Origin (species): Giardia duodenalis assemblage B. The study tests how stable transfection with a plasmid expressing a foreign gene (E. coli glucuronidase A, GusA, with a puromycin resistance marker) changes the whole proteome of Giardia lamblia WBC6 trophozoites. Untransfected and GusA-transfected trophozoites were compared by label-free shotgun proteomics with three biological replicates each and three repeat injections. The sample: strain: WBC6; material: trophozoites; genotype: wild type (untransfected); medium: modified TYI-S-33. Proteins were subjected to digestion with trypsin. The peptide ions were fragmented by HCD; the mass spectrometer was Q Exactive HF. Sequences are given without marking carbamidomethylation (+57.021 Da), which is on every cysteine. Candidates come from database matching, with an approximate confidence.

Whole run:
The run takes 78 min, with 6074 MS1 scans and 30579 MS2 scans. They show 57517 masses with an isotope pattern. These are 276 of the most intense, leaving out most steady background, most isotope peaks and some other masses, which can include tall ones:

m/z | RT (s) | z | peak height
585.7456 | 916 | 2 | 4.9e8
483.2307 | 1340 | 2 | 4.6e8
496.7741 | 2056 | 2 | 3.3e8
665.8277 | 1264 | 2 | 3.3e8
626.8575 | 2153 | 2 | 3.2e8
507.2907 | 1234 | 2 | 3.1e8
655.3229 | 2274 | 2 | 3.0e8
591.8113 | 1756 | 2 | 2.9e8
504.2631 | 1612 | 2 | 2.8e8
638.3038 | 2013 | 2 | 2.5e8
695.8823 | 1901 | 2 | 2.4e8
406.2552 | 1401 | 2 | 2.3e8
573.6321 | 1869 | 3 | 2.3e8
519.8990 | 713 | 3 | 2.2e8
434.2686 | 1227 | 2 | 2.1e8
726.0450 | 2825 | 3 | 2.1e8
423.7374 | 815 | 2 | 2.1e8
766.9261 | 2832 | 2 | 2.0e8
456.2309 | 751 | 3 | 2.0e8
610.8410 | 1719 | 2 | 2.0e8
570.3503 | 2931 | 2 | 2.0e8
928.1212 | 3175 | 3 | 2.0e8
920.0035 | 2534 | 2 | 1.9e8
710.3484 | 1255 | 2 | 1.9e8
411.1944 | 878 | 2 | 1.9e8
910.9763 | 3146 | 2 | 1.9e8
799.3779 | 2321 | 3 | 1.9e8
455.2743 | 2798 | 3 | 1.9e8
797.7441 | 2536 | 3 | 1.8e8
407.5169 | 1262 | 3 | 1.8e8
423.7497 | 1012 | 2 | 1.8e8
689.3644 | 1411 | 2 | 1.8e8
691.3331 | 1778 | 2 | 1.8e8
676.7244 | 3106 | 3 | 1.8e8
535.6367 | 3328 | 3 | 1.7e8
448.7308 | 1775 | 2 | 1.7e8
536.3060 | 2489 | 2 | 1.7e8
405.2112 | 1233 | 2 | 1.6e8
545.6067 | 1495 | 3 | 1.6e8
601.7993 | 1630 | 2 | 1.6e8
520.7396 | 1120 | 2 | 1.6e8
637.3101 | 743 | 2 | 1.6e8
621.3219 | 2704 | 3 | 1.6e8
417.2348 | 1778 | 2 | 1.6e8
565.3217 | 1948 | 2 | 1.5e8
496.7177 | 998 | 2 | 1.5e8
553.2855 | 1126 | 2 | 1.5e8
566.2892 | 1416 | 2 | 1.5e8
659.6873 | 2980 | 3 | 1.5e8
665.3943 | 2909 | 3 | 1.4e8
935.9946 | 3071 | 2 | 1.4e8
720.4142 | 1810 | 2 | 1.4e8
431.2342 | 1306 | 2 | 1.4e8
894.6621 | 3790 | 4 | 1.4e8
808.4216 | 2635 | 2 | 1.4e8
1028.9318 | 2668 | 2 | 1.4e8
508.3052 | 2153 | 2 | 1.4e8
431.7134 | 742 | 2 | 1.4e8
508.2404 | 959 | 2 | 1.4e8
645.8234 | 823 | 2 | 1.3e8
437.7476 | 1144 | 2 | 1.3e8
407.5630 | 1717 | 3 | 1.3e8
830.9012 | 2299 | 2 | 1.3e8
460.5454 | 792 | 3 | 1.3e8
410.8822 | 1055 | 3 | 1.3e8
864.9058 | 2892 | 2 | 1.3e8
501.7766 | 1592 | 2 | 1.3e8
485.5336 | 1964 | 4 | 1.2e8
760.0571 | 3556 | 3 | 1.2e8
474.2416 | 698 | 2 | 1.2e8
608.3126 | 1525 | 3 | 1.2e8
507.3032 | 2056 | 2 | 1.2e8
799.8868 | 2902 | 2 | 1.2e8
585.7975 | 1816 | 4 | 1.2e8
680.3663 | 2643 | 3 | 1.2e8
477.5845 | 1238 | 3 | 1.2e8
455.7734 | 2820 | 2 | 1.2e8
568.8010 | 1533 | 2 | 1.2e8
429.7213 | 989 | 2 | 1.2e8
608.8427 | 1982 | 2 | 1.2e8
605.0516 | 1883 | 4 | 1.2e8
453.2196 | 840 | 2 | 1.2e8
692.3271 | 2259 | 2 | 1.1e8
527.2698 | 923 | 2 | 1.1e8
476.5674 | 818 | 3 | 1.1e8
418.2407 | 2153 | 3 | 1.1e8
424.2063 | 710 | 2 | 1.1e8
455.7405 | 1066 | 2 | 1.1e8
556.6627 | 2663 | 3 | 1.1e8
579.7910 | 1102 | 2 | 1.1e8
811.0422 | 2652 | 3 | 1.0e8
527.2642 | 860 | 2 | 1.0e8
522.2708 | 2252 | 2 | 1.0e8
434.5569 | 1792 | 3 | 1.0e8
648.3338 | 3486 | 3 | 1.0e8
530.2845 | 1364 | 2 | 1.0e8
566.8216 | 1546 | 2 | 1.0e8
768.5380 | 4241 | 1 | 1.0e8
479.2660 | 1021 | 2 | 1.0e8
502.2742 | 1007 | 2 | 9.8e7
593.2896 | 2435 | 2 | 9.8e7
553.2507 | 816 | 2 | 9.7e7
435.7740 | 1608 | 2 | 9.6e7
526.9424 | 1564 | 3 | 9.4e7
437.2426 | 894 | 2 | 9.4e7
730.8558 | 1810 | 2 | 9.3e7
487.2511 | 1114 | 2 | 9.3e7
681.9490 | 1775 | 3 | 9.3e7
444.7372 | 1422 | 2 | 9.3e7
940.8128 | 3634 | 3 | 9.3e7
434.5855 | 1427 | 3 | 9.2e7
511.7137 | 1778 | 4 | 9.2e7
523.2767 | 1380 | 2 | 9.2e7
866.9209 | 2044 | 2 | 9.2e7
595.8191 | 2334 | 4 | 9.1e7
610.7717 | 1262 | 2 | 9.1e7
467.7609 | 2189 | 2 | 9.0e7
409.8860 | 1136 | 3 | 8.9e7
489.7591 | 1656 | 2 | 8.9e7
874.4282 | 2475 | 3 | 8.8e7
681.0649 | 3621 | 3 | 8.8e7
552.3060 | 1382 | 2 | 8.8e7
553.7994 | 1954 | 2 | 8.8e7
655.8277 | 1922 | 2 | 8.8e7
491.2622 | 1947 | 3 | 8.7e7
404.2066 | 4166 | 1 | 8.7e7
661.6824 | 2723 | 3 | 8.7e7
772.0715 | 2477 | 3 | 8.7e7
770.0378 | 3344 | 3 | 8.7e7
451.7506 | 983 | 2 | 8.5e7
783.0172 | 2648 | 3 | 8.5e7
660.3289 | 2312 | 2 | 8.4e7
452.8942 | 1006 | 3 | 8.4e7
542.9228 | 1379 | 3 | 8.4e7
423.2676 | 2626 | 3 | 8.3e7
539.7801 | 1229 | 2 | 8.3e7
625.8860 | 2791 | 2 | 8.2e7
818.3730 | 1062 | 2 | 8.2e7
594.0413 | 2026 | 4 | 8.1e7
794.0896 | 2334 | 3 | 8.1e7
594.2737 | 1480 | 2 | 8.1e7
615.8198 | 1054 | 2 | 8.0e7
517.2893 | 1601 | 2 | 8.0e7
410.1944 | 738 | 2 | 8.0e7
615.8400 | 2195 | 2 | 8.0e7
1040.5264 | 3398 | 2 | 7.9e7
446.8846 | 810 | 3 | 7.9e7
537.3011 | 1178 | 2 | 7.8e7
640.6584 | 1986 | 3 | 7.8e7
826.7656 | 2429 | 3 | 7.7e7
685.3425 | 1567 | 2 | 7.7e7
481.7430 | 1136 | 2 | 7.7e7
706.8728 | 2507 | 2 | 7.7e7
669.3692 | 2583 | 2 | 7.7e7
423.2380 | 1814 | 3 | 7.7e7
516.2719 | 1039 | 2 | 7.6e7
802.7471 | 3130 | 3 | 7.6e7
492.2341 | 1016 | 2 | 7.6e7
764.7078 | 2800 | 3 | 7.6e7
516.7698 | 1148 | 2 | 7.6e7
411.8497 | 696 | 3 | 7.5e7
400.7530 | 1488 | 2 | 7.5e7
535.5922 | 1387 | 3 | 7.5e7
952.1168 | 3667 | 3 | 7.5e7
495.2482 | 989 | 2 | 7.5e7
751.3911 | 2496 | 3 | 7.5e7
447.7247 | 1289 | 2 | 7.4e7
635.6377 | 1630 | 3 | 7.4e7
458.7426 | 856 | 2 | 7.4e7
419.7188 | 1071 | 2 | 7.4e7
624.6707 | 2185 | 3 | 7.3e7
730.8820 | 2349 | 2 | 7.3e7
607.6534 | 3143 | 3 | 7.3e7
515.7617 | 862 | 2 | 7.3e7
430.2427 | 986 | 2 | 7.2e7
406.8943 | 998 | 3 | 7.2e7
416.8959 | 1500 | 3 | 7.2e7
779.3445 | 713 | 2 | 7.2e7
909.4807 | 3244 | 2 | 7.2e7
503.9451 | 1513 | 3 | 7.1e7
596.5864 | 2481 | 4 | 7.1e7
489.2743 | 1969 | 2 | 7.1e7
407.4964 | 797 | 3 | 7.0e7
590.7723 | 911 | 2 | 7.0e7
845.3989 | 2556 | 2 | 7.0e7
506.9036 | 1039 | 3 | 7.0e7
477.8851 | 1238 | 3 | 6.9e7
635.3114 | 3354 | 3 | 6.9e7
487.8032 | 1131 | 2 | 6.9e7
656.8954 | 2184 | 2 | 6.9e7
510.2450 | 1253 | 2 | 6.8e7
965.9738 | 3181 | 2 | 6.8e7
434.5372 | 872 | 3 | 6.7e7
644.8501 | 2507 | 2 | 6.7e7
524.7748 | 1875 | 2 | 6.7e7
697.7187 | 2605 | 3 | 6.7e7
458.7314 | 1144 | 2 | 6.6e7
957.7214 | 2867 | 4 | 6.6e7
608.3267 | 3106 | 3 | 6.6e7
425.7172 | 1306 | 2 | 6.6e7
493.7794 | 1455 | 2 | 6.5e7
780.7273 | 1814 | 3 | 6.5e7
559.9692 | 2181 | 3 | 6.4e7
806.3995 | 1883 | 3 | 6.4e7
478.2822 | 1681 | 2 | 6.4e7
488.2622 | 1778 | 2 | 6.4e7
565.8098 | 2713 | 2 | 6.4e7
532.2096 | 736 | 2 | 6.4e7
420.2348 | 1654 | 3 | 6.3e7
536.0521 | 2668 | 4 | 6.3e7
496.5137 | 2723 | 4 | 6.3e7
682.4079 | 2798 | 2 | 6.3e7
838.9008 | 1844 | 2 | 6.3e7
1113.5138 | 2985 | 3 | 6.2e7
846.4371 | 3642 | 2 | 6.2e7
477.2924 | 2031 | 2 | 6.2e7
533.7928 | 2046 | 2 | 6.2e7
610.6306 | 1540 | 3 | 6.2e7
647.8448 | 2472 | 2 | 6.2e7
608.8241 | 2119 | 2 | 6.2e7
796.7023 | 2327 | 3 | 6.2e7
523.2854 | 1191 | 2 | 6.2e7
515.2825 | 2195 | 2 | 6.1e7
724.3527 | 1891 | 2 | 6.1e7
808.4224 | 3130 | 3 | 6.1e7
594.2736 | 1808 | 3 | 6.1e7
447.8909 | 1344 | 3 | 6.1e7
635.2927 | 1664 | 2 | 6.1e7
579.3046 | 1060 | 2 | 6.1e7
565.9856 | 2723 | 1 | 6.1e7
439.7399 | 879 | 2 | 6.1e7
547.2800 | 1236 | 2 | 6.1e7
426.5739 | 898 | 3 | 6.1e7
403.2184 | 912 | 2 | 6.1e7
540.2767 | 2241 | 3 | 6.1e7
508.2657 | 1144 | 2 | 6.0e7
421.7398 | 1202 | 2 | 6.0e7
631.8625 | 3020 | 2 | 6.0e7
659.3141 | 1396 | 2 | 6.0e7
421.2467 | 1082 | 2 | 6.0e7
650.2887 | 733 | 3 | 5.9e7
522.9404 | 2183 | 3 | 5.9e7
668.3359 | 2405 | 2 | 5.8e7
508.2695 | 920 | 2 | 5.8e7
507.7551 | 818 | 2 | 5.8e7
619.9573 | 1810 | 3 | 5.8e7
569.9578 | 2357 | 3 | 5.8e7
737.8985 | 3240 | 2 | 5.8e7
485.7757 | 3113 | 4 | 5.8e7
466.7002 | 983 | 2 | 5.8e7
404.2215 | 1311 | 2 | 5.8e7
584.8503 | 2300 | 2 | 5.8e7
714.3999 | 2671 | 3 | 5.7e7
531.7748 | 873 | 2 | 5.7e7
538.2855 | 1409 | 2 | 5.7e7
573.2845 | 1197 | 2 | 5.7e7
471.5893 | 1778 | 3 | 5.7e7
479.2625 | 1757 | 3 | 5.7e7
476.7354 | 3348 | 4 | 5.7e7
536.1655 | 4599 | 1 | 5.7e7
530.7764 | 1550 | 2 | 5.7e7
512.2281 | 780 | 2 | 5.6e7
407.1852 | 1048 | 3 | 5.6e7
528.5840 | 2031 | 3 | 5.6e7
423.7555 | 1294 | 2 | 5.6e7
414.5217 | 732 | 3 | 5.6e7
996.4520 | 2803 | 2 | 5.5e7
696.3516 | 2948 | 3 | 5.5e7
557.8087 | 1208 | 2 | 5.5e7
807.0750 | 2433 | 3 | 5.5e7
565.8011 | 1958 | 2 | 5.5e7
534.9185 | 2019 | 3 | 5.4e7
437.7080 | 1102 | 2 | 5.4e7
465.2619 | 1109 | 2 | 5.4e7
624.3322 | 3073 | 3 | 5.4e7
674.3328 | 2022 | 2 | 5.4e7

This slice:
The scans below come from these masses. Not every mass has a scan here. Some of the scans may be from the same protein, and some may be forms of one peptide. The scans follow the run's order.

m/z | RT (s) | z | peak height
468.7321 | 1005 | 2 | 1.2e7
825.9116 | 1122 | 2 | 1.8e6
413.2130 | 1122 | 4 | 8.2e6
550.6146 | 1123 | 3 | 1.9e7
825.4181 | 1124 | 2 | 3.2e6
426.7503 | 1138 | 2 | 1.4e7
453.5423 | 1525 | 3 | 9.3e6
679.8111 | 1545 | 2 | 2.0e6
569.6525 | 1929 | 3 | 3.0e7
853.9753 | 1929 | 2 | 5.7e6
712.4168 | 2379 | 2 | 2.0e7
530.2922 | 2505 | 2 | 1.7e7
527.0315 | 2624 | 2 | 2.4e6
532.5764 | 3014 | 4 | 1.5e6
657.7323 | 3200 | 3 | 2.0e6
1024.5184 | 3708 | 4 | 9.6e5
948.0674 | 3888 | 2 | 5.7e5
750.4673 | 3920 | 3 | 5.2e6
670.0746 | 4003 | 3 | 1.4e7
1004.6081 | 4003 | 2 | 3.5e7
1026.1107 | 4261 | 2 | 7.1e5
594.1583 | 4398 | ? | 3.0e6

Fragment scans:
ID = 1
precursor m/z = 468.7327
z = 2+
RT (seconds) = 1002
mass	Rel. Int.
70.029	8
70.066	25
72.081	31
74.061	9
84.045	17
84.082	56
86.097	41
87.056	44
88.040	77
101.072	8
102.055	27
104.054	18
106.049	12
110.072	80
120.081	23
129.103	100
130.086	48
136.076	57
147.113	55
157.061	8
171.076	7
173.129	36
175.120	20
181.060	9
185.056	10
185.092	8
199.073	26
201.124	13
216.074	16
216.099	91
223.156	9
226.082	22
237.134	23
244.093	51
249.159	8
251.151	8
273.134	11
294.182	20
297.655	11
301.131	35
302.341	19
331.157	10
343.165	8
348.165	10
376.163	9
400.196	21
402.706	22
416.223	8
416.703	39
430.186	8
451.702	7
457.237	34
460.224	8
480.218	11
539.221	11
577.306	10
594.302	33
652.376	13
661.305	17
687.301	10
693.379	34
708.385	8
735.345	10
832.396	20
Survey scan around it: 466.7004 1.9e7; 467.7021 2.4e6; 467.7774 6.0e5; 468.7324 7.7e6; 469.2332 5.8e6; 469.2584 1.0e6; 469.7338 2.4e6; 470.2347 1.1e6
Best candidate: NEVHYFK
Confidence: 99%
Source protein: Dynamin GTPase (QR46_4229, A0A132NNZ5)
Peak annotations:
129.103: y_1-H2O
216.099: a_2
110.072: immonium H
136.076: immonium Y
84.082: immonium K-NH3
147.113: y_1
244.093: b_2
130.086: y_1-NH3
87.056: a_1
301.131: HY internal
457.237: y_3
693.379: y_5
594.302: y_4
72.081: immonium V
102.055: immonium E
120.081: immonium F
237.134: VH internal
402.706: y_6-H2O²⁺
226.082: b_2-H2O
400.196: VHY internal
294.182: y_2
84.045: immonium E-H2O
297.655: y_4²⁺
480.218: b_4
273.134: HY-CO internal
343.165: b_3
460.224: parent-NH3²⁺

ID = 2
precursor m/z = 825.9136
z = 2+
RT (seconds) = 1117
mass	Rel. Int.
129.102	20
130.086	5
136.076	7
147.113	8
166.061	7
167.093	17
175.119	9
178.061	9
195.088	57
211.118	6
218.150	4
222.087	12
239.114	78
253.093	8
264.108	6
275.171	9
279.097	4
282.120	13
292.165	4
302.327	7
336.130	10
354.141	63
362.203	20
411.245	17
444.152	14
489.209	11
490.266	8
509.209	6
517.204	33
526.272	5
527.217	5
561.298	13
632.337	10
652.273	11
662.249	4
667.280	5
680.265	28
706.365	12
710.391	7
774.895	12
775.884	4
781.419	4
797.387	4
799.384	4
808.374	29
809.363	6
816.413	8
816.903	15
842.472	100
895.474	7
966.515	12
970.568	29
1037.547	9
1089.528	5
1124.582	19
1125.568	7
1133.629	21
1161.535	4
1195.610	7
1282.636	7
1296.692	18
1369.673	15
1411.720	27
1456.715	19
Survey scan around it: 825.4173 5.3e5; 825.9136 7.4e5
Best candidate: THDYYKPLAAQSGAK at M+1
Confidence: 90%
Source protein: Dynamin GTPase (QR46_4229, A0A132NNZ5)
Peak annotations:
842.472: y_9
239.114: b_2
354.141: b_3
517.204: b_4
970.568: y_10
680.265: b_5
1411.720: y_13
1133.629: y_11
129.102: y_1-H2O
362.203: y_4
1296.692: y_12
816.903: parent-NH3²⁺
561.298: y_6
774.895: y_14²⁺
706.365: y_13²⁺
489.209: a_4
652.273: a_5
632.337: y_7
336.130: b_3-H2O
275.171: y_3
816.413: parent-H2O²⁺
490.266: y_5
253.093: HD internal
147.113: y_1
136.076: immonium Y
211.118: a_2
130.086: y_1-NH3
1089.528: b_9
218.150: y_2
279.097: DY internal
662.249: b_5-H2O
292.165: YK internal

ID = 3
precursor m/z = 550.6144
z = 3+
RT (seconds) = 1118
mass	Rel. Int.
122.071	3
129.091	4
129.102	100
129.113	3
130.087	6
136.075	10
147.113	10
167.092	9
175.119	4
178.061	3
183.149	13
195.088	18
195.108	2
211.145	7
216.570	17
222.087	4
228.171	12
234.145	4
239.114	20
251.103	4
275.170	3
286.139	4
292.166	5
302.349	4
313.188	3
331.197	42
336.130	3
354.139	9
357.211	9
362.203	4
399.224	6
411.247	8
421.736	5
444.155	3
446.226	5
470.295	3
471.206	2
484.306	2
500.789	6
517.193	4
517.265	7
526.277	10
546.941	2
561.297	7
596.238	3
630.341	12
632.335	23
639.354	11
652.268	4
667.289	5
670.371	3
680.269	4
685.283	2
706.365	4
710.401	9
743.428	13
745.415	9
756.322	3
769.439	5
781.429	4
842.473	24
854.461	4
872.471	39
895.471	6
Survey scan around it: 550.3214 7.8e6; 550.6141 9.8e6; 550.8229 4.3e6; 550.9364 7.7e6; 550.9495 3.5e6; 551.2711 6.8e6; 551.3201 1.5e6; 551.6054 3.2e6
Best candidate: THDYYKPLAAQSGAK
Confidence: 99%
Source protein: Dynamin GTPase (QR46_4229, A0A132NNZ5)
Peak annotations:
129.102: y_1-H2O
842.473: y_9
632.335: y_7
239.114: b_2
147.113: y_1
136.075: immonium Y
354.139: b_3
745.415: y_8
561.297: y_6
130.087: y_1-NH3
421.736: y_9²⁺
680.269: b_5
706.365: y_13²⁺
362.203: y_4
652.268: a_5
336.130: b_3-H2O
275.170: y_3
Probable second peptide in the scan: VKEILADPSK, charge 2, m/z 550.32; its peaks: b_2 228.171, y_2 234.145, y_3 331.197, b_3 357.211, y_4 446.226, b_4 470.295, y_5 517.265, y_6 630.341, y_7 743.428, b_7 769.439, y_8 872.471

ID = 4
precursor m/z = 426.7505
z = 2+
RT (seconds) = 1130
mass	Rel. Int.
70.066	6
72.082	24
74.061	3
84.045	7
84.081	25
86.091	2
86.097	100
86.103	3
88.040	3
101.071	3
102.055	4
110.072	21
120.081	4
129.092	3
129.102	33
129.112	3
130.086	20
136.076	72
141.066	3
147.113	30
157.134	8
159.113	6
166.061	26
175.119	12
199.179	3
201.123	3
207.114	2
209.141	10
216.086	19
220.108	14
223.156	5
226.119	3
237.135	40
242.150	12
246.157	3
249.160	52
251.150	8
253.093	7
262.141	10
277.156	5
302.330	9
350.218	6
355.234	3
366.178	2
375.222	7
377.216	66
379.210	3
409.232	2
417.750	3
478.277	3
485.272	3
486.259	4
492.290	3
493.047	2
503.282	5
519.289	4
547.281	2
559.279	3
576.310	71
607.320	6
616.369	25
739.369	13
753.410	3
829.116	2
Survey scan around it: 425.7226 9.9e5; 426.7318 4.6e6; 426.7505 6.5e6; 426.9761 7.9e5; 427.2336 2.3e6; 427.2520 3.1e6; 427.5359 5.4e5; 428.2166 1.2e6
Best candidate: VHLQLDK
Confidence: 99%
Source protein: Dynamin GTPase (QR46_4229, A0A132NNZ5)
Peak annotations:
86.097: immonium L/I
377.216: y_6²⁺
237.135: b_2
129.102: y_1-H2O
147.113: y_1
616.369: y_5
84.081: immonium K-NH3
72.082: immonium V
110.072: immonium H
130.086: y_1-NH3
242.150: LQ internal
262.141: y_2
209.141: a_2
251.150: HL internal
375.222: y_3
84.045: immonium Q-NH3
350.218: b_3
503.282: y_4
223.156: HL-CO internal
486.259: y_4-NH3
355.234: LQL internal
492.290: HLQL internal
485.272: y_4-H2O
101.071: immonium Q
88.040: immonium D
379.210: HLQ internal
478.277: b_4

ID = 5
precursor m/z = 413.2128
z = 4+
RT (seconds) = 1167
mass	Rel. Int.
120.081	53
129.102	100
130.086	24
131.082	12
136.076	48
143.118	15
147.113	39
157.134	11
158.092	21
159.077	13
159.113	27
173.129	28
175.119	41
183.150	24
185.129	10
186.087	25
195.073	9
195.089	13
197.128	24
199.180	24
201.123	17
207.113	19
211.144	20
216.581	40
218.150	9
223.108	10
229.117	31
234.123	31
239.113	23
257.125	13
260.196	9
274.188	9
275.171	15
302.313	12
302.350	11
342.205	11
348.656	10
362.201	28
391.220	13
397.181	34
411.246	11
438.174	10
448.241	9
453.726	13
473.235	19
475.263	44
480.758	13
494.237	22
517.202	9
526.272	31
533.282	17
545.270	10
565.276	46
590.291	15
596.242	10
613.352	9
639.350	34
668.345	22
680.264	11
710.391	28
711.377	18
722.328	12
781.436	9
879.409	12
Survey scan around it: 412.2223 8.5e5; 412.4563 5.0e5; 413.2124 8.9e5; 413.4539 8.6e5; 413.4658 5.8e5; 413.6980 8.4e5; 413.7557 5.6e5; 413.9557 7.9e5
The same neutral mass as scan 3, in a different charge state. Recurring here: scan 3's b_2, b_5, y_1, y_3 and y_4.
Best candidate: THDYYKPLAAQSGAK
Confidence: 99%
Source protein: Dynamin GTPase (QR46_4229, A0A132NNZ5)
Peak annotations:
129.102: y_1-H2O
136.076: immonium Y
147.113: y_1
362.201: y_4
130.086: y_1-NH3
239.113: b_2
473.235: y_5-NH3
201.123: y_2-NH3
275.171: y_3
680.264: b_5
545.270: b_9²⁺
517.202: b_4
218.150: y_2

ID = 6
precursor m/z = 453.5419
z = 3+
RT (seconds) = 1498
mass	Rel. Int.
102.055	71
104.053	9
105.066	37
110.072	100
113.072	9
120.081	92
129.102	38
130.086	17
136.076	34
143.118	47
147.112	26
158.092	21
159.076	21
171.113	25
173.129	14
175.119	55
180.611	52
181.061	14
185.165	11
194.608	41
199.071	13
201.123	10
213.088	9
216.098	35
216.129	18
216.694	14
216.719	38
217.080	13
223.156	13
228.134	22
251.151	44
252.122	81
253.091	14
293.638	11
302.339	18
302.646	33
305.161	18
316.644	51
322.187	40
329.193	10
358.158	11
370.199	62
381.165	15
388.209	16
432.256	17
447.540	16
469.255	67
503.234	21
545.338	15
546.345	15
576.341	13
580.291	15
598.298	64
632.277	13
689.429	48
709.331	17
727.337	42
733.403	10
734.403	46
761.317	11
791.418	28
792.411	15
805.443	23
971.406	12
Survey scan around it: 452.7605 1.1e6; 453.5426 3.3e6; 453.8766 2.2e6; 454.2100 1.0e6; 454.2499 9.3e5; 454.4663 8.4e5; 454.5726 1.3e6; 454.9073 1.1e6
Best candidate: HLHDEEEFFR
Confidence: 99%
Source protein: Dynamin GTPase (QR46_4229, A0A132NNZ5)
Peak annotations:
110.072: immonium H
120.081: immonium F
252.122: b_4²⁺
102.055: immonium E
469.255: y_3
598.298: y_4
370.199: b_3-H2O
175.119: y_1
316.644: b_5²⁺
251.151: b_2
727.337: y_5
194.608: b_3²⁺
322.187: y_2
503.234: b_4
158.092: y_1-NH3
305.161: y_2-NH3
709.331: y_5-H2O
388.209: b_3
447.540: parent-H2O³⁺
381.165: b_6²⁺
580.291: y_4-H2O
253.091: HD internal
632.277: b_5
223.156: a_2
971.406: y_7
761.317: b_6

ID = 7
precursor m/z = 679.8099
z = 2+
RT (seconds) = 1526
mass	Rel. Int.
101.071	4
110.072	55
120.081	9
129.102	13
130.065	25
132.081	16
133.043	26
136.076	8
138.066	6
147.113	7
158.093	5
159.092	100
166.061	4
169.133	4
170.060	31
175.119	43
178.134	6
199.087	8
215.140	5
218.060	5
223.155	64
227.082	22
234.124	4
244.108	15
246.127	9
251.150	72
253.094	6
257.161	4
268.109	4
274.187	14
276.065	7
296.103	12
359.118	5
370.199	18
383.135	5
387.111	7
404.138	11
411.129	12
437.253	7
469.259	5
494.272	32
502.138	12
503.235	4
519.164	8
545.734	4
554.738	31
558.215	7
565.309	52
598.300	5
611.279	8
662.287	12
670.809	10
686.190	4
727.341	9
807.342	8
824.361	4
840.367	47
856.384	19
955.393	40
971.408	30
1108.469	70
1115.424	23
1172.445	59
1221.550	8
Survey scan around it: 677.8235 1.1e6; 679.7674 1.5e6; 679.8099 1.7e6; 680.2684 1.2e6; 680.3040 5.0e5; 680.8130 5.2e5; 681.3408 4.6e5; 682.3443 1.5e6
Same neutral mass as scan 6, in a different charge state and at about the same time. Shared peaks include that scan's b_2, b_4, y_1, y_3, y_4, y_5 and y_7.
Best candidate: HLHDEEEFFR
Confidence: 99%
Source protein: Dynamin GTPase (QR46_4229, A0A132NNZ5)
Peak annotations:
251.150: b_2
1108.469: y_8
223.155: a_2
110.072: immonium H
175.119: y_1
554.738: y_8²⁺
971.408: y_7
856.384: y_6
370.199: b_3-H2O
670.809: parent-H2O²⁺
120.081: immonium F
727.341: y_5
611.279: y_9²⁺
1221.550: y_9
469.259: y_3
598.300: y_4
158.093: y_1-NH3
503.235: b_4
545.734: y_8-H2O²⁺
Probable second peptide in the scan: WGCDCDAGYVR, charge 2, m/z 679.77; its peaks: b_2 244.108, y_2 274.187, b_3 404.138, y_3 437.253, y_4 494.272, b_4 519.164, y_5 565.309, y_7 840.367, y_8 955.393, y_9 1115.424, y_10 1172.445

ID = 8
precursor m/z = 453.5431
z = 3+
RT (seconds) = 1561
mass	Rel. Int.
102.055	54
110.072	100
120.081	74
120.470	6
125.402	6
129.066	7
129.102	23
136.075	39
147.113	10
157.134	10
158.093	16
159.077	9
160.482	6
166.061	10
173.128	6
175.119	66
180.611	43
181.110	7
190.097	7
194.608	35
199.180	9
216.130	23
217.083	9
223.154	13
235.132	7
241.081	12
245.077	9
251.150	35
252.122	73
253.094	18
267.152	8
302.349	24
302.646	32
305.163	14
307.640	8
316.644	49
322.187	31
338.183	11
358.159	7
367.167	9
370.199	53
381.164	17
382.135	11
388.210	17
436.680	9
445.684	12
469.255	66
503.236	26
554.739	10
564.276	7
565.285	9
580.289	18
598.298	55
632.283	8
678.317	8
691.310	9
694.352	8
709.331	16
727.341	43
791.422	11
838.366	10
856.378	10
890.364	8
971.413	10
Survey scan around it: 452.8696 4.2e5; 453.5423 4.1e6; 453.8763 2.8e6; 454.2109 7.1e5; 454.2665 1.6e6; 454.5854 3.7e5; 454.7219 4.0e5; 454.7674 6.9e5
The same neutral mass as scan 7, in a different charge state. Shared peaks include scan 7's b_4, y_1, y_3, y_4, y_5, y_6, y_7 and y_8²⁺.
Best candidate: HLHDEEEFFR
Confidence: 99%
Source protein: Dynamin GTPase (QR46_4229, A0A132NNZ5)
Peak annotations:
110.072: immonium H
120.081: immonium F
252.122: b_4²⁺
175.119: y_1
469.255: y_3
598.298: y_4
102.055: immonium E
370.199: b_3-H2O
316.644: b_5²⁺
727.341: y_5
251.150: b_2
194.608: b_3²⁺
322.187: y_2
503.236: b_4
253.094: HD internal
580.289: y_4-H2O
381.164: b_6²⁺
388.210: b_3
158.093: y_1-NH3
709.331: y_5-H2O
305.163: y_2-NH3
223.154: a_2
445.684: b_7²⁺
382.135: HDE internal
971.413: y_7
838.366: y_6-H2O
554.739: y_8²⁺
856.378: y_6
436.680: b_7-H2O²⁺
245.077: DE internal
217.083: DE-CO internal
632.283: b_5
890.364: b_7
307.640: b_5-H2O²⁺
235.132: y_3²⁺

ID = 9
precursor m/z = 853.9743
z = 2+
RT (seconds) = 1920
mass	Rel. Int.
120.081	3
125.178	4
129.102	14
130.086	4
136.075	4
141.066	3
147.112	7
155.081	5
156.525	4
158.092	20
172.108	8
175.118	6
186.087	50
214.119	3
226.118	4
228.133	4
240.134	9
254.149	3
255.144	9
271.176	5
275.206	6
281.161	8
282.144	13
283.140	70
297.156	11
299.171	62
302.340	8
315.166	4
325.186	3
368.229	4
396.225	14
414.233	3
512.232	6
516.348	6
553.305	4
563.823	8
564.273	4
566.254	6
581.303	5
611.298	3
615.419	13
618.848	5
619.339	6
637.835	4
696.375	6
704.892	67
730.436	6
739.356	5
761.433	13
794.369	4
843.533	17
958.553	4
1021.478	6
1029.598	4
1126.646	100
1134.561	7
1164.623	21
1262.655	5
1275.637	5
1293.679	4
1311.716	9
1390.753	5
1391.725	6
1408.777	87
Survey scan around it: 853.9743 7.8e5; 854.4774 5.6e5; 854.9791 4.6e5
Best candidate: NALPGQPADIDVQIKK
Confidence: 99%
Source protein: Dynamin GTPase (QR46_4229, A0A132NNZ5)
Peak annotations:
1126.646: y_10
1408.777: y_13
283.140: PGQ internal
704.892: y_13²⁺
299.171: b_3
186.087: b_2
158.092: a_2
843.533: y_7
129.102: y_1-H2O
396.225: b_4
761.433: y_14²⁺
282.144: b_3-NH3
615.419: y_5
297.156: QPA internal
1311.716: y_12
281.161: b_3-H2O
563.823: y_10²⁺
147.112: y_1
696.375: y_13-NH3²⁺
566.254: PGQPAD internal
619.339: y_11-NH3²⁺
275.206: y_2
516.348: y_4
512.232: PADID internal
730.436: y_6
155.081: PG internal
581.303: b_6
618.848: y_11-H2O²⁺
1390.753: y_13-H2O
271.176: a_3
228.133: VQ internal
958.553: y_8
368.229: a_4
1029.598: y_9
553.305: a_6
564.273: b_6-NH3
226.118: QP internal
130.086: y_1-NH3

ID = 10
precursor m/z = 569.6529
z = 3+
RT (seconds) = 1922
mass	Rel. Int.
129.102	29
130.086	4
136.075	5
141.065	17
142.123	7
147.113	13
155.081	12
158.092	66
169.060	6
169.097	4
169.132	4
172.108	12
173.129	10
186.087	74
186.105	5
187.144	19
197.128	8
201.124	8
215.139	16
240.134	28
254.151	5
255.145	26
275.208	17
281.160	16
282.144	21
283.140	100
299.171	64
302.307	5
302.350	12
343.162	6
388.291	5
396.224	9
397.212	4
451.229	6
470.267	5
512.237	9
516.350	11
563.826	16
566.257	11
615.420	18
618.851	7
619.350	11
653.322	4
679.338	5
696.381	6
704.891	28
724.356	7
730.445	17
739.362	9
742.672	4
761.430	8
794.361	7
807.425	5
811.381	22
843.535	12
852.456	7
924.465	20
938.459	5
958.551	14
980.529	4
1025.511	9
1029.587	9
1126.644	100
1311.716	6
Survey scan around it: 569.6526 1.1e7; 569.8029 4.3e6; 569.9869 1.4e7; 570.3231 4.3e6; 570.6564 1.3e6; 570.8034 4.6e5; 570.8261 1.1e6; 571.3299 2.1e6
Same neutral mass as scan 9, at another charge and at about the same time. Shared peaks include scan 9's y_7, y_8, y_9, y_10, y_10²⁺, y_12, y_13²⁺ and y_14²⁺.
Best candidate: NALPGQPADIDVQIKK
Confidence: 99%
Source protein: Dynamin GTPase (QR46_4229, A0A132NNZ5)
Peak annotations:
1126.644: y_10
283.140: PGQ internal
186.087: b_2
158.092: a_2
299.171: b_3
129.102: y_1-H2O
704.891: y_13²⁺
282.144: b_3-NH3
615.420: y_5
275.208: y_2
730.445: y_6
281.160: b_3-H2O
563.826: y_10²⁺
958.551: y_8
147.113: y_1
155.081: PG internal
843.535: y_7
566.257: PGQPAD internal
516.350: y_4
512.237: PADID internal
1029.587: y_9
396.224: b_4
761.430: y_14²⁺
618.851: y_11-H2O²⁺
1311.716: y_12
696.381: y_13-NH3²⁺
169.060: b_2-NH3
343.162: DVQ internal
451.229: PGQPA internal
470.267: y_13³⁺
388.291: y_3
130.086: y_1-NH3
169.097: PA internal

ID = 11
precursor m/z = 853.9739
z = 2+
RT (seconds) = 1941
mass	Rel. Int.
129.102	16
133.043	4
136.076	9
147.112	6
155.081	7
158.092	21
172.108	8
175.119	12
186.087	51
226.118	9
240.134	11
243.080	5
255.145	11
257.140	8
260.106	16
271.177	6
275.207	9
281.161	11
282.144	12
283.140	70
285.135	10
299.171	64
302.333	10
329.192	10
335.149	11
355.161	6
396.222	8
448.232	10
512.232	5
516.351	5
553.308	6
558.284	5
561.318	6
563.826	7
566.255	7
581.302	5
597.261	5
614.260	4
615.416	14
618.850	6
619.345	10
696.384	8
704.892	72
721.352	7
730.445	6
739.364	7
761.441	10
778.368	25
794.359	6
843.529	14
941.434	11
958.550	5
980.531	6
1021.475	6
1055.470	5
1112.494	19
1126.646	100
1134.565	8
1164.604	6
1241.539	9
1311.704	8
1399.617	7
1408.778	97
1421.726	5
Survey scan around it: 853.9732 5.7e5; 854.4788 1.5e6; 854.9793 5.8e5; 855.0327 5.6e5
Same precursor as scan 9 and at about the same time. Recurring here: that scan's y_6, y_7, y_8, y_10, y_10²⁺, y_13, y_13²⁺ and y_14²⁺.
Best candidate: NALPGQPADIDVQIKK
Confidence: 99%
Source protein: Dynamin GTPase (QR46_4229, A0A132NNZ5)
Peak annotations:
1126.646: y_10
1408.778: y_13
704.892: y_13²⁺
283.140: PGQ internal
299.171: b_3
186.087: b_2
158.092: a_2
129.102: y_1-H2O
843.529: y_7
615.416: y_5
282.144: b_3-NH3
281.161: b_3-H2O
619.345: y_11-NH3²⁺
761.441: y_14²⁺
226.118: QP internal
275.207: y_2
396.222: b_4
696.384: y_13-NH3²⁺
566.255: PGQPAD internal
155.081: PG internal
563.826: y_10²⁺
147.112: y_1
271.177: a_3
730.445: y_6
618.850: y_11-H2O²⁺
553.308: a_6
516.351: y_4
581.302: b_6
512.232: PADID internal
958.550: y_8

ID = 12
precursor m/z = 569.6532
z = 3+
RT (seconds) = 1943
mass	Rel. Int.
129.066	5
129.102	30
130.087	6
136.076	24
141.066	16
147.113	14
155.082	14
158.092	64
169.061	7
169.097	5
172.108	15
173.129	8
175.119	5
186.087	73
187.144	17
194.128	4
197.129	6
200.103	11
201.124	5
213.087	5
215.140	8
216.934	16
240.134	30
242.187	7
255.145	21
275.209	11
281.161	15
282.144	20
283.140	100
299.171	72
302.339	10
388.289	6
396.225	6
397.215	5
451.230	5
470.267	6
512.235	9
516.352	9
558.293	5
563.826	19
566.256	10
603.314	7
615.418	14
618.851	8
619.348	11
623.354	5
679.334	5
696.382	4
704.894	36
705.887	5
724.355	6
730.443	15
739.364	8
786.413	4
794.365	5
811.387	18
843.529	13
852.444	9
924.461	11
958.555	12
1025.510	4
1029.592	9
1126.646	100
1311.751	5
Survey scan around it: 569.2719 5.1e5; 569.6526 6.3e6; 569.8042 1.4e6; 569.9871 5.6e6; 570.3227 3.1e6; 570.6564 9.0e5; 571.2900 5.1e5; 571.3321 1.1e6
Same precursor as scan 10 and at about the same time. The peaks in common include scan 10's y_6, y_7, y_8, y_9, y_10, y_10²⁺, y_13²⁺ and y_13³⁺.
Best candidate: NALPGQPADIDVQIKK
Confidence: 99%
Source protein: Dynamin GTPase (QR46_4229, A0A132NNZ5)
Peak annotations:
283.140: PGQ internal
1126.646: y_10
186.087: b_2
299.171: b_3
158.092: a_2
704.894: y_13²⁺
129.102: y_1-H2O
282.144: b_3-NH3
563.826: y_10²⁺
730.443: y_6
281.161: b_3-H2O
615.418: y_5
147.113: y_1
155.082: PG internal
843.529: y_7
958.555: y_8
275.209: y_2
619.348: y_11-NH3²⁺
566.256: PGQPAD internal
1029.592: y_9
516.352: y_4
512.235: PADID internal
618.851: y_11-H2O²⁺
169.061: b_2-NH3
242.187: IK internal
396.225: b_4
388.289: y_3
470.267: y_13³⁺
130.087: y_1-NH3
451.230: PGQPA internal
169.097: PA internal
696.382: y_13-NH3²⁺
Probable second peptide in the scan: LTLSAYDEVK, charge 2, m/z 569.80; its peaks: b_2 215.140, y_6 724.355, y_7 811.387, y_8 924.461, y_9 1025.510

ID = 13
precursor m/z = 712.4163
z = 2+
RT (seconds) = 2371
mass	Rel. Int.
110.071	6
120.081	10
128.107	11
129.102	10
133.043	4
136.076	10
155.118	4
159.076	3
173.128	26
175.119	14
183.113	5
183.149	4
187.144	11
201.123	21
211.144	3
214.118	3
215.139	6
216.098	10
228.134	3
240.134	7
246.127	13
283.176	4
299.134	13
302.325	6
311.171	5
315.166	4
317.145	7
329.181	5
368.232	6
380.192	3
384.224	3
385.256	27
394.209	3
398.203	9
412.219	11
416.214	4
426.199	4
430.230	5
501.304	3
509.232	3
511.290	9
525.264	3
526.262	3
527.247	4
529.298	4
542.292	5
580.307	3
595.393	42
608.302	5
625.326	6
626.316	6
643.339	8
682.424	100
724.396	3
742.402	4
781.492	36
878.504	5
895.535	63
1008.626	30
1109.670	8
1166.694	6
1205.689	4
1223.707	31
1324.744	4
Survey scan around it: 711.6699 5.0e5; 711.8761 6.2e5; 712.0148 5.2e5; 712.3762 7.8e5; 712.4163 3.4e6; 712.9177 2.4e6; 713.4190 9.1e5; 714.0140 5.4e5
Best candidate: VTGGTLNVSPLPIR
Confidence: 99%
Source protein: Dynamin GTPase (QR46_4229, A0A132NNZ5)
Peak annotations:
682.424: y_6
895.535: y_8
595.393: y_5
781.492: y_7
1223.707: y_12
1008.626: y_9
385.256: y_3
173.128: a_2
201.123: b_2
175.119: y_1
187.144: TL-CO internal
216.098: TGG internal
398.203: b_5-H2O
511.290: b_6-H2O
1109.670: y_10
643.339: b_7
317.145: TGGT internal
240.134: b_3-H2O
215.139: TL internal
1166.694: y_11
625.326: b_7-H2O
626.316: b_7-NH3
368.232: y_3-NH3
183.113: b_2-H2O
311.171: TLN-H2O internal
329.181: TLN internal
878.504: y_8-NH3
183.149: PL-CO internal
529.298: b_6
742.402: b_8
1205.689: y_12-H2O
315.166: b_4
416.214: b_5
501.304: a_6
159.076: TG internal
214.118: NV internal
724.396: b_8-H2O
228.134: LN internal
211.144: PL internal

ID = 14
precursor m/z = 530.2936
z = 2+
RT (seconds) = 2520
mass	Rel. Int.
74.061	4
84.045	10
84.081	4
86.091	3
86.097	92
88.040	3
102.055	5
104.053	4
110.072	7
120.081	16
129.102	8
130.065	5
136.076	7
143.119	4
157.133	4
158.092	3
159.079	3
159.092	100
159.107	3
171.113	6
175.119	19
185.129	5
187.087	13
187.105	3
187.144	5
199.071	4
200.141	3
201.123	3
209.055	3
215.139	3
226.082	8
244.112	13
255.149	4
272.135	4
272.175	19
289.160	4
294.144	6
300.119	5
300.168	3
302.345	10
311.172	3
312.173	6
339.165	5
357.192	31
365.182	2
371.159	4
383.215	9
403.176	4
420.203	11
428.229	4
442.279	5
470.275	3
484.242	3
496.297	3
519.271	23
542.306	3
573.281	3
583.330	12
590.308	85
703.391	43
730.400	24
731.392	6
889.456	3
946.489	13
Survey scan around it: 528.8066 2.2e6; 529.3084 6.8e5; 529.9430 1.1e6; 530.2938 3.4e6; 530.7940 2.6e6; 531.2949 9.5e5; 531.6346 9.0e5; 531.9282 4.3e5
Best candidate: LGWIAVMNR
Confidence: 99%
Source protein: Dynamin GTPase (QR46_4229, A0A132NNZ5)
Peak annotations:
159.092: immonium W
86.097: immonium L/I
590.308: y_5
703.391: y_6
357.192: b_3
519.271: y_4
272.175: WI-CO internal
175.119: y_1
946.489: y_8
420.203: y_3
171.113: b_2
185.129: IA internal
442.279: a_4
289.160: y_2
157.133: IA-CO internal
272.135: y_2-NH3
143.119: a_2
403.176: y_3-NH3
428.229: GWIA internal
104.053: immonium M
158.092: y_1-NH3
573.281: y_5-NH3
470.275: b_4
300.168: WI internal

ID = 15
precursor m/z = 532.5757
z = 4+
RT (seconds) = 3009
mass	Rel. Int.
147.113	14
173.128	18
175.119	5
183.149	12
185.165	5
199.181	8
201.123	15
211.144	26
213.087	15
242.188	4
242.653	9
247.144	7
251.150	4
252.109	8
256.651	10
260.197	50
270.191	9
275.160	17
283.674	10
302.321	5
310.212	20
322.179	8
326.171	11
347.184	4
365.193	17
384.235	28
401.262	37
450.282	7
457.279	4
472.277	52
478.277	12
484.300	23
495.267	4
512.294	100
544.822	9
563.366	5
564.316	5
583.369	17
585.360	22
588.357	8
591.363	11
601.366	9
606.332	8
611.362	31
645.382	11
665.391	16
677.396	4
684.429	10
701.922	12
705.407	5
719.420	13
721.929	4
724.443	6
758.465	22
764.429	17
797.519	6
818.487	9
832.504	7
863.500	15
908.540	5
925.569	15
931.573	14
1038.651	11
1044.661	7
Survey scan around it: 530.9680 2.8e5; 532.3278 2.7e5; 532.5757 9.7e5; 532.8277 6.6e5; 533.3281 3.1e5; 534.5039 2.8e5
Best candidate: RLNQVLINHIQIVLPDLK at M+1
Confidence: 99%
Source protein: Dynamin GTPase (QR46_4229, A0A132NNZ5)
Peak annotations:
512.294: b_4
472.277: y_4
260.197: y_2
611.362: b_5
384.235: b_3
211.144: LP internal
484.300: a_4
758.465: y_13²⁺
585.360: y_5
310.212: VLP internal
365.193: INH internal
583.369: a_5
665.391: b_11²⁺
213.087: PD internal
925.569: y_8
147.113: y_1
478.277: LINH internal
701.922: y_12²⁺
183.149: LP-CO internal
645.382: y_11²⁺
1038.651: y_9
326.171: LPD internal
256.651: b_4²⁺
684.429: y_6
544.822: b_9²⁺
270.191: b_2
601.366: b_10²⁺
588.357: y_10²⁺
252.109: NH internal
797.519: y_7
724.443: b_6
908.540: y_8-NH3
251.150: HI internal
721.929: b_12²⁺
495.267: b_4-NH3
242.188: y_2-H2O

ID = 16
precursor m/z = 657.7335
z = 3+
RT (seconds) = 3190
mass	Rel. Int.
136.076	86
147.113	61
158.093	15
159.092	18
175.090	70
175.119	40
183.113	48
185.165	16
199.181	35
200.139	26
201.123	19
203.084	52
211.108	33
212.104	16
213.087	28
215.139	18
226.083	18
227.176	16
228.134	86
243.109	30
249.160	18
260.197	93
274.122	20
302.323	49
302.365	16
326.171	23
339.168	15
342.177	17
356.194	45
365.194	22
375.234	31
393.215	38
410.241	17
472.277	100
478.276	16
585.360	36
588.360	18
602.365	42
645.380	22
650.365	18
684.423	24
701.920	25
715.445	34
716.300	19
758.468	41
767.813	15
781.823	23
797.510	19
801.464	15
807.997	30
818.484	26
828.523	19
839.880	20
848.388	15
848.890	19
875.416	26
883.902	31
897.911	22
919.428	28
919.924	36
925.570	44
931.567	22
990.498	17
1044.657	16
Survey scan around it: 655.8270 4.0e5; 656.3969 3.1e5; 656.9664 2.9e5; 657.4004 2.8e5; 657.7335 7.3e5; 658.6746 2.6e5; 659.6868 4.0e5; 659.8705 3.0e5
Best candidate: LNQVLINHIQIVLPDLK at M+1
Confidence: 99%
Source protein: Dynamin GTPase (QR46_4229, A0A132NNZ5)
Peak annotations:
472.277: y_4
260.197: y_2
228.134: b_2
147.113: y_1
356.194: b_3
925.570: y_8
758.468: y_13²⁺
585.360: y_5
211.108: b_2-NH3
807.997: y_14²⁺
200.139: a_2
701.920: y_12²⁺
684.423: y_6
326.171: LPD internal
365.194: INH internal
645.380: y_11²⁺
797.510: y_7
588.360: y_10²⁺
342.177: NQV internal
478.276: LINH internal
339.168: b_3-NH3

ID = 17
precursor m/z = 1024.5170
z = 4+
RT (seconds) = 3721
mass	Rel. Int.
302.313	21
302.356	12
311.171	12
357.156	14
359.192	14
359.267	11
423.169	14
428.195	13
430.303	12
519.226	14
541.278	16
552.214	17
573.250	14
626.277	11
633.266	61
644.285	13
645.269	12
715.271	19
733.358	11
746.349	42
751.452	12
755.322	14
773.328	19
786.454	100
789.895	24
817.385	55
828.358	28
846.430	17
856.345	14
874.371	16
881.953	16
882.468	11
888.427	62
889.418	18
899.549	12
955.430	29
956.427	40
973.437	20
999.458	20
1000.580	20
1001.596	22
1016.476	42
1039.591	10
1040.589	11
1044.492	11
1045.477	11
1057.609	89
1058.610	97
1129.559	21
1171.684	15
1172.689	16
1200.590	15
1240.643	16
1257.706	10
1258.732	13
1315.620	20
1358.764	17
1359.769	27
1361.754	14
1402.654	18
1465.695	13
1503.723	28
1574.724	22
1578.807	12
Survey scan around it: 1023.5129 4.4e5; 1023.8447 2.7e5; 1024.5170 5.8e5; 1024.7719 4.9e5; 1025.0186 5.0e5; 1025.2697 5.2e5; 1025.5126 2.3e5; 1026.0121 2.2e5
Best candidate: not identified

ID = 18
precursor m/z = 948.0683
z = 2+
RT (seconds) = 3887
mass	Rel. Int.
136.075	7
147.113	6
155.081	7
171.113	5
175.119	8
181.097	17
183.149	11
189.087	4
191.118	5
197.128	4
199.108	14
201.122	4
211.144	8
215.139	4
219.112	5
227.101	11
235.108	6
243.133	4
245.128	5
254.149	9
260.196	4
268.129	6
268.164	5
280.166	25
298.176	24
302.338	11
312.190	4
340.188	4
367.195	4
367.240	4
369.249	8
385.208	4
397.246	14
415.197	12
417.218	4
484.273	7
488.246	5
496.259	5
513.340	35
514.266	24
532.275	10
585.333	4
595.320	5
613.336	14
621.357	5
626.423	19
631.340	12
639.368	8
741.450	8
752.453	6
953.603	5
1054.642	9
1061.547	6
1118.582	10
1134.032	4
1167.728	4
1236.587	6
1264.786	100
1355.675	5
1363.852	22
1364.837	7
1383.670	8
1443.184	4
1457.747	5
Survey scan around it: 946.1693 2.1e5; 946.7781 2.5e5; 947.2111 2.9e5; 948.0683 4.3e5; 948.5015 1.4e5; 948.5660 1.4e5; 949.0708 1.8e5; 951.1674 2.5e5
Best candidate: FSPTVVPLTLVDLPGLVK
Confidence: 99%
Source protein: Dynamin GTPase (QR46_4229, A0A132NNZ5)
Peak annotations:
1264.786: y_12
513.340: y_5
280.166: PTV-H2O internal
514.266: b_5-H2O
298.176: PTV internal
1363.852: y_13
626.423: y_6
181.097: PT-H2O internal
199.108: PT internal
613.336: b_6-H2O
397.246: PTVV internal
415.197: b_4-H2O
631.340: b_6
183.149: PL-CO internal
532.275: b_5
1054.642: y_10
211.144: PL internal
639.368: PLTLVD internal
741.450: y_7
155.081: PG internal
235.108: b_2
147.113: y_1
171.113: GL internal
953.603: y_9
268.164: LPG internal
385.208: SPTV internal
312.190: PLT internal
197.128: VP internal
215.139: LT internal
1167.728: y_11
201.122: TV internal

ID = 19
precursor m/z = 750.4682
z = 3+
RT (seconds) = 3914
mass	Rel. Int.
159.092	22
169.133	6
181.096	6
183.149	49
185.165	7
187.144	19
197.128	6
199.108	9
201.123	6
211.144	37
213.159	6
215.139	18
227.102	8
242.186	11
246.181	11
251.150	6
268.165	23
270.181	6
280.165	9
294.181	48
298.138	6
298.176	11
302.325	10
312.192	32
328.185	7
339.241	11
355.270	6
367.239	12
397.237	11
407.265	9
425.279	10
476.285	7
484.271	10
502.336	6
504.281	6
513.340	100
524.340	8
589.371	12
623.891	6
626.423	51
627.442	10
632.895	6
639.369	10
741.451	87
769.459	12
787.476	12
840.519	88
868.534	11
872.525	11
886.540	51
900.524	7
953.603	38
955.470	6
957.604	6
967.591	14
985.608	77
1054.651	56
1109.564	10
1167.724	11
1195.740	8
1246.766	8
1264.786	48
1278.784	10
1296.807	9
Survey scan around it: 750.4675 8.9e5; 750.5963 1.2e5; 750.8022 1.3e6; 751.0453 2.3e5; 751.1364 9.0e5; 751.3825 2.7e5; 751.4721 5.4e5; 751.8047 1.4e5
Against scan 18, this peptide measures about 354.26 Da heavier. Shared peaks include that scan's y_5, y_6, y_7, y_9, y_10, y_11 and y_12. Shifted by that mass: that scan's b_2 to 589.371 (b_5 here), b_5 to 886.540 (b_8 here), b_6 to 985.608 (b_9 here).
Best candidate: LKLFSPTVVPLTLVDLPGLVK
Confidence: 99%
Source protein: Dynamin GTPase (QR46_4229, A0A132NNZ5)
Peak annotations:
513.340: y_5
840.519: y_8
741.451: y_7
985.608: b_9
1054.651: y_10
626.423: y_6
886.540: b_8
183.149: PL-CO internal
294.181: PLT-H2O internal
1264.786: y_12
953.603: y_9
211.144: PL internal
312.192: PLT internal
268.165: LPG internal
187.144: LT-CO internal
215.139: LT internal
967.591: b_9-H2O
787.476: b_7
589.371: b_5
769.459: b_7-H2O
1167.724: y_11
246.181: y_2
242.186: b_2
298.176: PTV internal
868.534: b_8-H2O
425.279: PLTL internal
1278.784: b_12-H2O
639.369: PLTLVD internal
280.165: PTV-H2O internal
199.108: PT internal
1246.766: y_12-H2O
1195.740: b_11
524.340: PLTLV internal
328.185: LVD internal
476.285: KLFS internal
185.165: LV-CO internal
201.123: TV internal
197.128: VP internal
169.133: b_3-H2O²⁺
623.891: y_12-H2O²⁺
355.270: b_3
181.096: PT-H2O internal
270.181: GLV internal
632.895: y_12²⁺
213.159: LV internal
502.336: b_4

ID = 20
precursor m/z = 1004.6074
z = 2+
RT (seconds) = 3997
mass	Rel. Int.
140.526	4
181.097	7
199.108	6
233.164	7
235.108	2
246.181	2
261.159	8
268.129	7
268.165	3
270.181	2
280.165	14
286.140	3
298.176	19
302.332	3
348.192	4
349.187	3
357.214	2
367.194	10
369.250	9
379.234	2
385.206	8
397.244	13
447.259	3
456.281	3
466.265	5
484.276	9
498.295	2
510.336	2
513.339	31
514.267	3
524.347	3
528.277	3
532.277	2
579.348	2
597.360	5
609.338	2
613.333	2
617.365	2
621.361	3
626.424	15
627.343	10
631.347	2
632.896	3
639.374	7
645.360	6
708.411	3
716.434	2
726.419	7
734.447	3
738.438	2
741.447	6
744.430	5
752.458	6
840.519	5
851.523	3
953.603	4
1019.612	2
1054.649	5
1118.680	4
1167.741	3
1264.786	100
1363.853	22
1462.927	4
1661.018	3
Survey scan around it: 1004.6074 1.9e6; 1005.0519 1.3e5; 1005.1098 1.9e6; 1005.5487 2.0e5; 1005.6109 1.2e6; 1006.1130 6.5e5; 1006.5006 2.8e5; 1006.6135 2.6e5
Compared with scan 18, this peptide measures about 113.08 Da heavier. The peaks in common include that scan's y_5, y_6, y_7, y_9, y_10, y_11, y_12 and y_13. Moved by the same mass: that scan's b_2 to 348.192 (b_3 here), b_5 to 645.360 (b_6 here), b_6 to 744.430 (b_7 here).
Best candidate: LFSPTVVPLTLVDLPGLVK
Confidence: 99%
Source protein: Dynamin GTPase (QR46_4229, A0A132NNZ5)
Peak annotations:
1264.786: y_12
513.339: y_5
1363.853: y_13
298.176: PTV internal
626.424: y_6
280.165: PTV-H2O internal
397.244: PTVV internal
627.343: b_6-H2O
385.206: SPTV internal
261.159: b_2
639.374: PLTLVD internal
726.419: b_7-H2O
268.129: SPT-H2O internal
181.097: PT-H2O internal
233.164: a_2
645.360: b_6
741.447: y_7
199.108: PT internal
1054.649: y_10
840.519: y_8
744.430: b_7
348.192: b_3
953.603: y_9
1462.927: y_14
1661.018: y_16
632.896: y_12²⁺
286.140: SPT internal
1167.741: y_11
528.277: b_5-H2O
524.347: PLTLV internal
268.165: LPG internal
716.434: a_7
270.181: GLV internal
617.365: a_6
235.108: FS internal
246.181: y_2

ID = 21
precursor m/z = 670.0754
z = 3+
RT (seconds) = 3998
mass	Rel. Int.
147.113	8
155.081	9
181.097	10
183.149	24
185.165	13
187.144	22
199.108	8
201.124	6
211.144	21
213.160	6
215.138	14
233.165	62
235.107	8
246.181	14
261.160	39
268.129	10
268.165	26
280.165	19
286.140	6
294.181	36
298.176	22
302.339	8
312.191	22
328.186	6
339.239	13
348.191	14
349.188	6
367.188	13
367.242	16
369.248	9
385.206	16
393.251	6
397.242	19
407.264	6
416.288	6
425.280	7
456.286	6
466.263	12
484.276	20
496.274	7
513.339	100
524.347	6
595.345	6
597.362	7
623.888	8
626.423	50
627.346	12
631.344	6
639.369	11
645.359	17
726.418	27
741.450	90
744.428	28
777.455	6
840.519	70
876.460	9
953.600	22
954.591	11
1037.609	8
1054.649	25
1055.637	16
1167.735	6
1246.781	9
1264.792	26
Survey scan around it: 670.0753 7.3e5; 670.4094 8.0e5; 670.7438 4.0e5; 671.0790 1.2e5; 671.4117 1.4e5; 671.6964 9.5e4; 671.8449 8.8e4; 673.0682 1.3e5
Same neutral mass as scan 20, in a different charge state and at about the same time. The peaks in common include that scan's y_5, y_6, y_7, y_8, y_9, y_10, y_11 and y_12.
Best candidate: LFSPTVVPLTLVDLPGLVK
Confidence: 99%
Source protein: Dynamin GTPase (QR46_4229, A0A132NNZ5)
Peak annotations:
513.339: y_5
741.450: y_7
840.519: y_8
233.165: a_2
626.423: y_6
261.160: b_2
294.181: PLT-H2O internal
744.428: b_7
726.418: b_7-H2O
1264.792: y_12
268.165: LPG internal
1054.649: y_10
183.149: PL-CO internal
298.176: PTV internal
953.600: y_9
312.191: PLT internal
187.144: LT-CO internal
211.144: PL internal
280.165: PTV-H2O internal
397.242: PTVV internal
645.359: b_6
385.206: SPTV internal
348.191: b_3
215.138: LT internal
246.181: y_2
185.165: LV-CO internal
627.346: b_6-H2O
639.369: PLTLVD internal
268.129: SPT-H2O internal
181.097: PT-H2O internal
1246.781: y_12-H2O
155.081: PG internal
147.113: y_1
1037.609: b_10-H2O
235.107: FS internal
623.888: y_12-H2O²⁺
199.108: PT internal
213.160: LV internal
328.186: LVD internal
201.124: TV internal
524.347: PLTLV internal
416.288: y_4
1167.735: y_11
286.140: SPT internal

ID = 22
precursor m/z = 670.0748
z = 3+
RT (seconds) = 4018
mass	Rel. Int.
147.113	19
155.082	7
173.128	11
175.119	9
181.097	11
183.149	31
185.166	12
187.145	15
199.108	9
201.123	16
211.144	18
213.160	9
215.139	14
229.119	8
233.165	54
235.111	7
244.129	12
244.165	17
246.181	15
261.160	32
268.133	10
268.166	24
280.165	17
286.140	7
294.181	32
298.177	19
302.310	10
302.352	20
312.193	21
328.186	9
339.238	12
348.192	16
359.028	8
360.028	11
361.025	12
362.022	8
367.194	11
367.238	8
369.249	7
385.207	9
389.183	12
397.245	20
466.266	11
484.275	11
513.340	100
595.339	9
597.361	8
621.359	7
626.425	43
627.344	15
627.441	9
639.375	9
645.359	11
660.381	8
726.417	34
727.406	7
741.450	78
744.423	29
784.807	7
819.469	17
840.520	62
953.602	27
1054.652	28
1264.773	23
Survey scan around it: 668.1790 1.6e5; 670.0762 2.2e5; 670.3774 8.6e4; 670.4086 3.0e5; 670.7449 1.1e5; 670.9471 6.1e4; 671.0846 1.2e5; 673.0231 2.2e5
The same precursor as scan 21 and at about the same time. Recurring here: scan 21's y_2, y_5, y_6, y_7, y_8, y_9, y_10 and y_12.
Best candidate: LFSPTVVPLTLVDLPGLVK
Confidence: 99%
Source protein: Dynamin GTPase (QR46_4229, A0A132NNZ5)
Peak annotations:
513.340: y_5
741.450: y_7
840.520: y_8
233.165: a_2
626.425: y_6
726.417: b_7-H2O
294.181: PLT-H2O internal
261.160: b_2
183.149: PL-CO internal
744.423: b_7
1054.652: y_10
953.602: y_9
268.166: LPG internal
1264.773: y_12
312.193: PLT internal
397.245: PTVV internal
147.113: y_1
298.177: PTV internal
211.144: PL internal
280.165: PTV-H2O internal
201.123: TV internal
348.192: b_3
187.145: LT-CO internal
627.344: b_6-H2O
246.181: y_2
215.139: LT internal
185.166: LV-CO internal
181.097: PT-H2O internal
173.128: TV-CO internal
645.359: b_6
639.375: PLTLVD internal
213.160: LV internal
199.108: PT internal
385.207: SPTV internal
328.186: LVD internal
229.119: DL internal
286.140: SPT internal
155.082: PG internal

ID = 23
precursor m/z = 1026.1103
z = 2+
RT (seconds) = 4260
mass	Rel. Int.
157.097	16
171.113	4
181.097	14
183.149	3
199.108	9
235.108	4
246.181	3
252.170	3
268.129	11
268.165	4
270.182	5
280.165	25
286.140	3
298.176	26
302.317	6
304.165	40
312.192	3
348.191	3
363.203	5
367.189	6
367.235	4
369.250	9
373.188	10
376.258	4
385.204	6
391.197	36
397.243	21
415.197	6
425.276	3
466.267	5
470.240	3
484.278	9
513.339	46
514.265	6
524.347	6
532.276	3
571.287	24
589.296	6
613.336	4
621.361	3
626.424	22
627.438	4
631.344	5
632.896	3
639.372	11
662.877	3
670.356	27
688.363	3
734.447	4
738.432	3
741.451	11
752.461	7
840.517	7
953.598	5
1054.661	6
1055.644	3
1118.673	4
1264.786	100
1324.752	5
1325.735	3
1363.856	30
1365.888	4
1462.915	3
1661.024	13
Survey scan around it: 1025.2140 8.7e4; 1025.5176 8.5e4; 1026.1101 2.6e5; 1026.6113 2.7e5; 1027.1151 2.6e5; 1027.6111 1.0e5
Against scan 21, this peptide measures about 43.00 Da heavier. Recurring here: that scan's y_2, y_5, y_6, y_7, y_8, y_9 and y_12. Moved by the same mass: that scan's b_2 to 304.165, b_3 to 391.197, b_6 to 688.363.
Best candidate: [+43.0058]-LFSPTVVPLTLVDLPGLVK
Confidence: 90%
Source protein: Dynamin GTPase (QR46_4229, A0A132NNZ5)
Peak annotations:
1264.786: y_12
513.339: y_5
304.165: b_2
391.197: b_3
1363.856: y_13
670.356: b_6-H2O
298.176: PTV internal
280.165: PTV-H2O internal
571.287: b_5-H2O
626.424: y_6
397.243: PTVV internal
157.097: b_1
181.097: PT-H2O internal
1661.024: y_16
741.451: y_7
639.372: PLTLVD internal
268.129: SPT-H2O internal
373.188: b_3-H2O
199.108: PT internal
840.517: y_8
524.347: PLTLV internal
589.296: b_5
363.203: a_3
953.598: y_9
270.182: GLV internal
367.235: PGLV internal
268.165: LPG internal
171.113: GL internal
235.108: FS internal
246.181: y_2
1462.915: y_14
425.276: PLTL internal
470.240: b_4-H2O
688.363: b_6
312.192: PLT internal
286.140: SPT internal
632.896: y_12²⁺

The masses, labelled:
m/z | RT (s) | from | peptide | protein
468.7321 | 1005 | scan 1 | NEVHYFK | Dynamin GTPase (A0A132NNZ5)
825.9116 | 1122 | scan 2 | THDYYKPLAAQSGAK at M+1 | Dynamin GTPase (A0A132NNZ5)
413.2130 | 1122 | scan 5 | THDYYKPLAAQSGAK | Dynamin GTPase (A0A132NNZ5)
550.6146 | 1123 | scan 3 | THDYYKPLAAQSGAK | Dynamin GTPase (A0A132NNZ5)
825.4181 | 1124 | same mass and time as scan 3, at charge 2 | THDYYKPLAAQSGAK | Dynamin GTPase (A0A132NNZ5)
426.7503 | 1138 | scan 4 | VHLQLDK | Dynamin GTPase (A0A132NNZ5)
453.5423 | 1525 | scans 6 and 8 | HLHDEEEFFR | Dynamin GTPase (A0A132NNZ5)
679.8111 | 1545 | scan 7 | HLHDEEEFFR | Dynamin GTPase (A0A132NNZ5)
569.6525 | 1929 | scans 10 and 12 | NALPGQPADIDVQIKK | Dynamin GTPase (A0A132NNZ5)
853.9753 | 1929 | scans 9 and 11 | NALPGQPADIDVQIKK | Dynamin GTPase (A0A132NNZ5)
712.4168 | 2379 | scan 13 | VTGGTLNVSPLPIR | Dynamin GTPase (A0A132NNZ5)
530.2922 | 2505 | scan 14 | LGWIAVMNR | Dynamin GTPase (A0A132NNZ5)
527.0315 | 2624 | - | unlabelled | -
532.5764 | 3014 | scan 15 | RLNQVLINHIQIVLPDLK at M+1 | Dynamin GTPase (A0A132NNZ5)
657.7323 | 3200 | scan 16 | LNQVLINHIQIVLPDLK at M+1 | Dynamin GTPase (A0A132NNZ5)
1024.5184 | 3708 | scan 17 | unlabelled | -
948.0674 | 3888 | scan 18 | FSPTVVPLTLVDLPGLVK | Dynamin GTPase (A0A132NNZ5)
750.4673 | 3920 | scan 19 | LKLFSPTVVPLTLVDLPGLVK | Dynamin GTPase (A0A132NNZ5)
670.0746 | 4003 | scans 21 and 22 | LFSPTVVPLTLVDLPGLVK | Dynamin GTPase (A0A132NNZ5)
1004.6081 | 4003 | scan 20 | LFSPTVVPLTLVDLPGLVK | Dynamin GTPase (A0A132NNZ5)
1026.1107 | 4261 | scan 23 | [+43.0058]-LFSPTVVPLTLVDLPGLVK | Dynamin GTPase (A0A132NNZ5)
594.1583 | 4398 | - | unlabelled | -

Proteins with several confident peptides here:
- Scans 1, 2, 3, 4, 5, 6, 7, 8, 9, 10, 11, 12, 13, 14, 15, 16, 18, 19, 20, 21, 22 and 23: 12 peptides of Dynamin GTPase (QR46_4229, A0A132NNZ5). These scans cover residues 125-175, 241-256, 270-294, 299-316 and 319-325 of its 740 residues.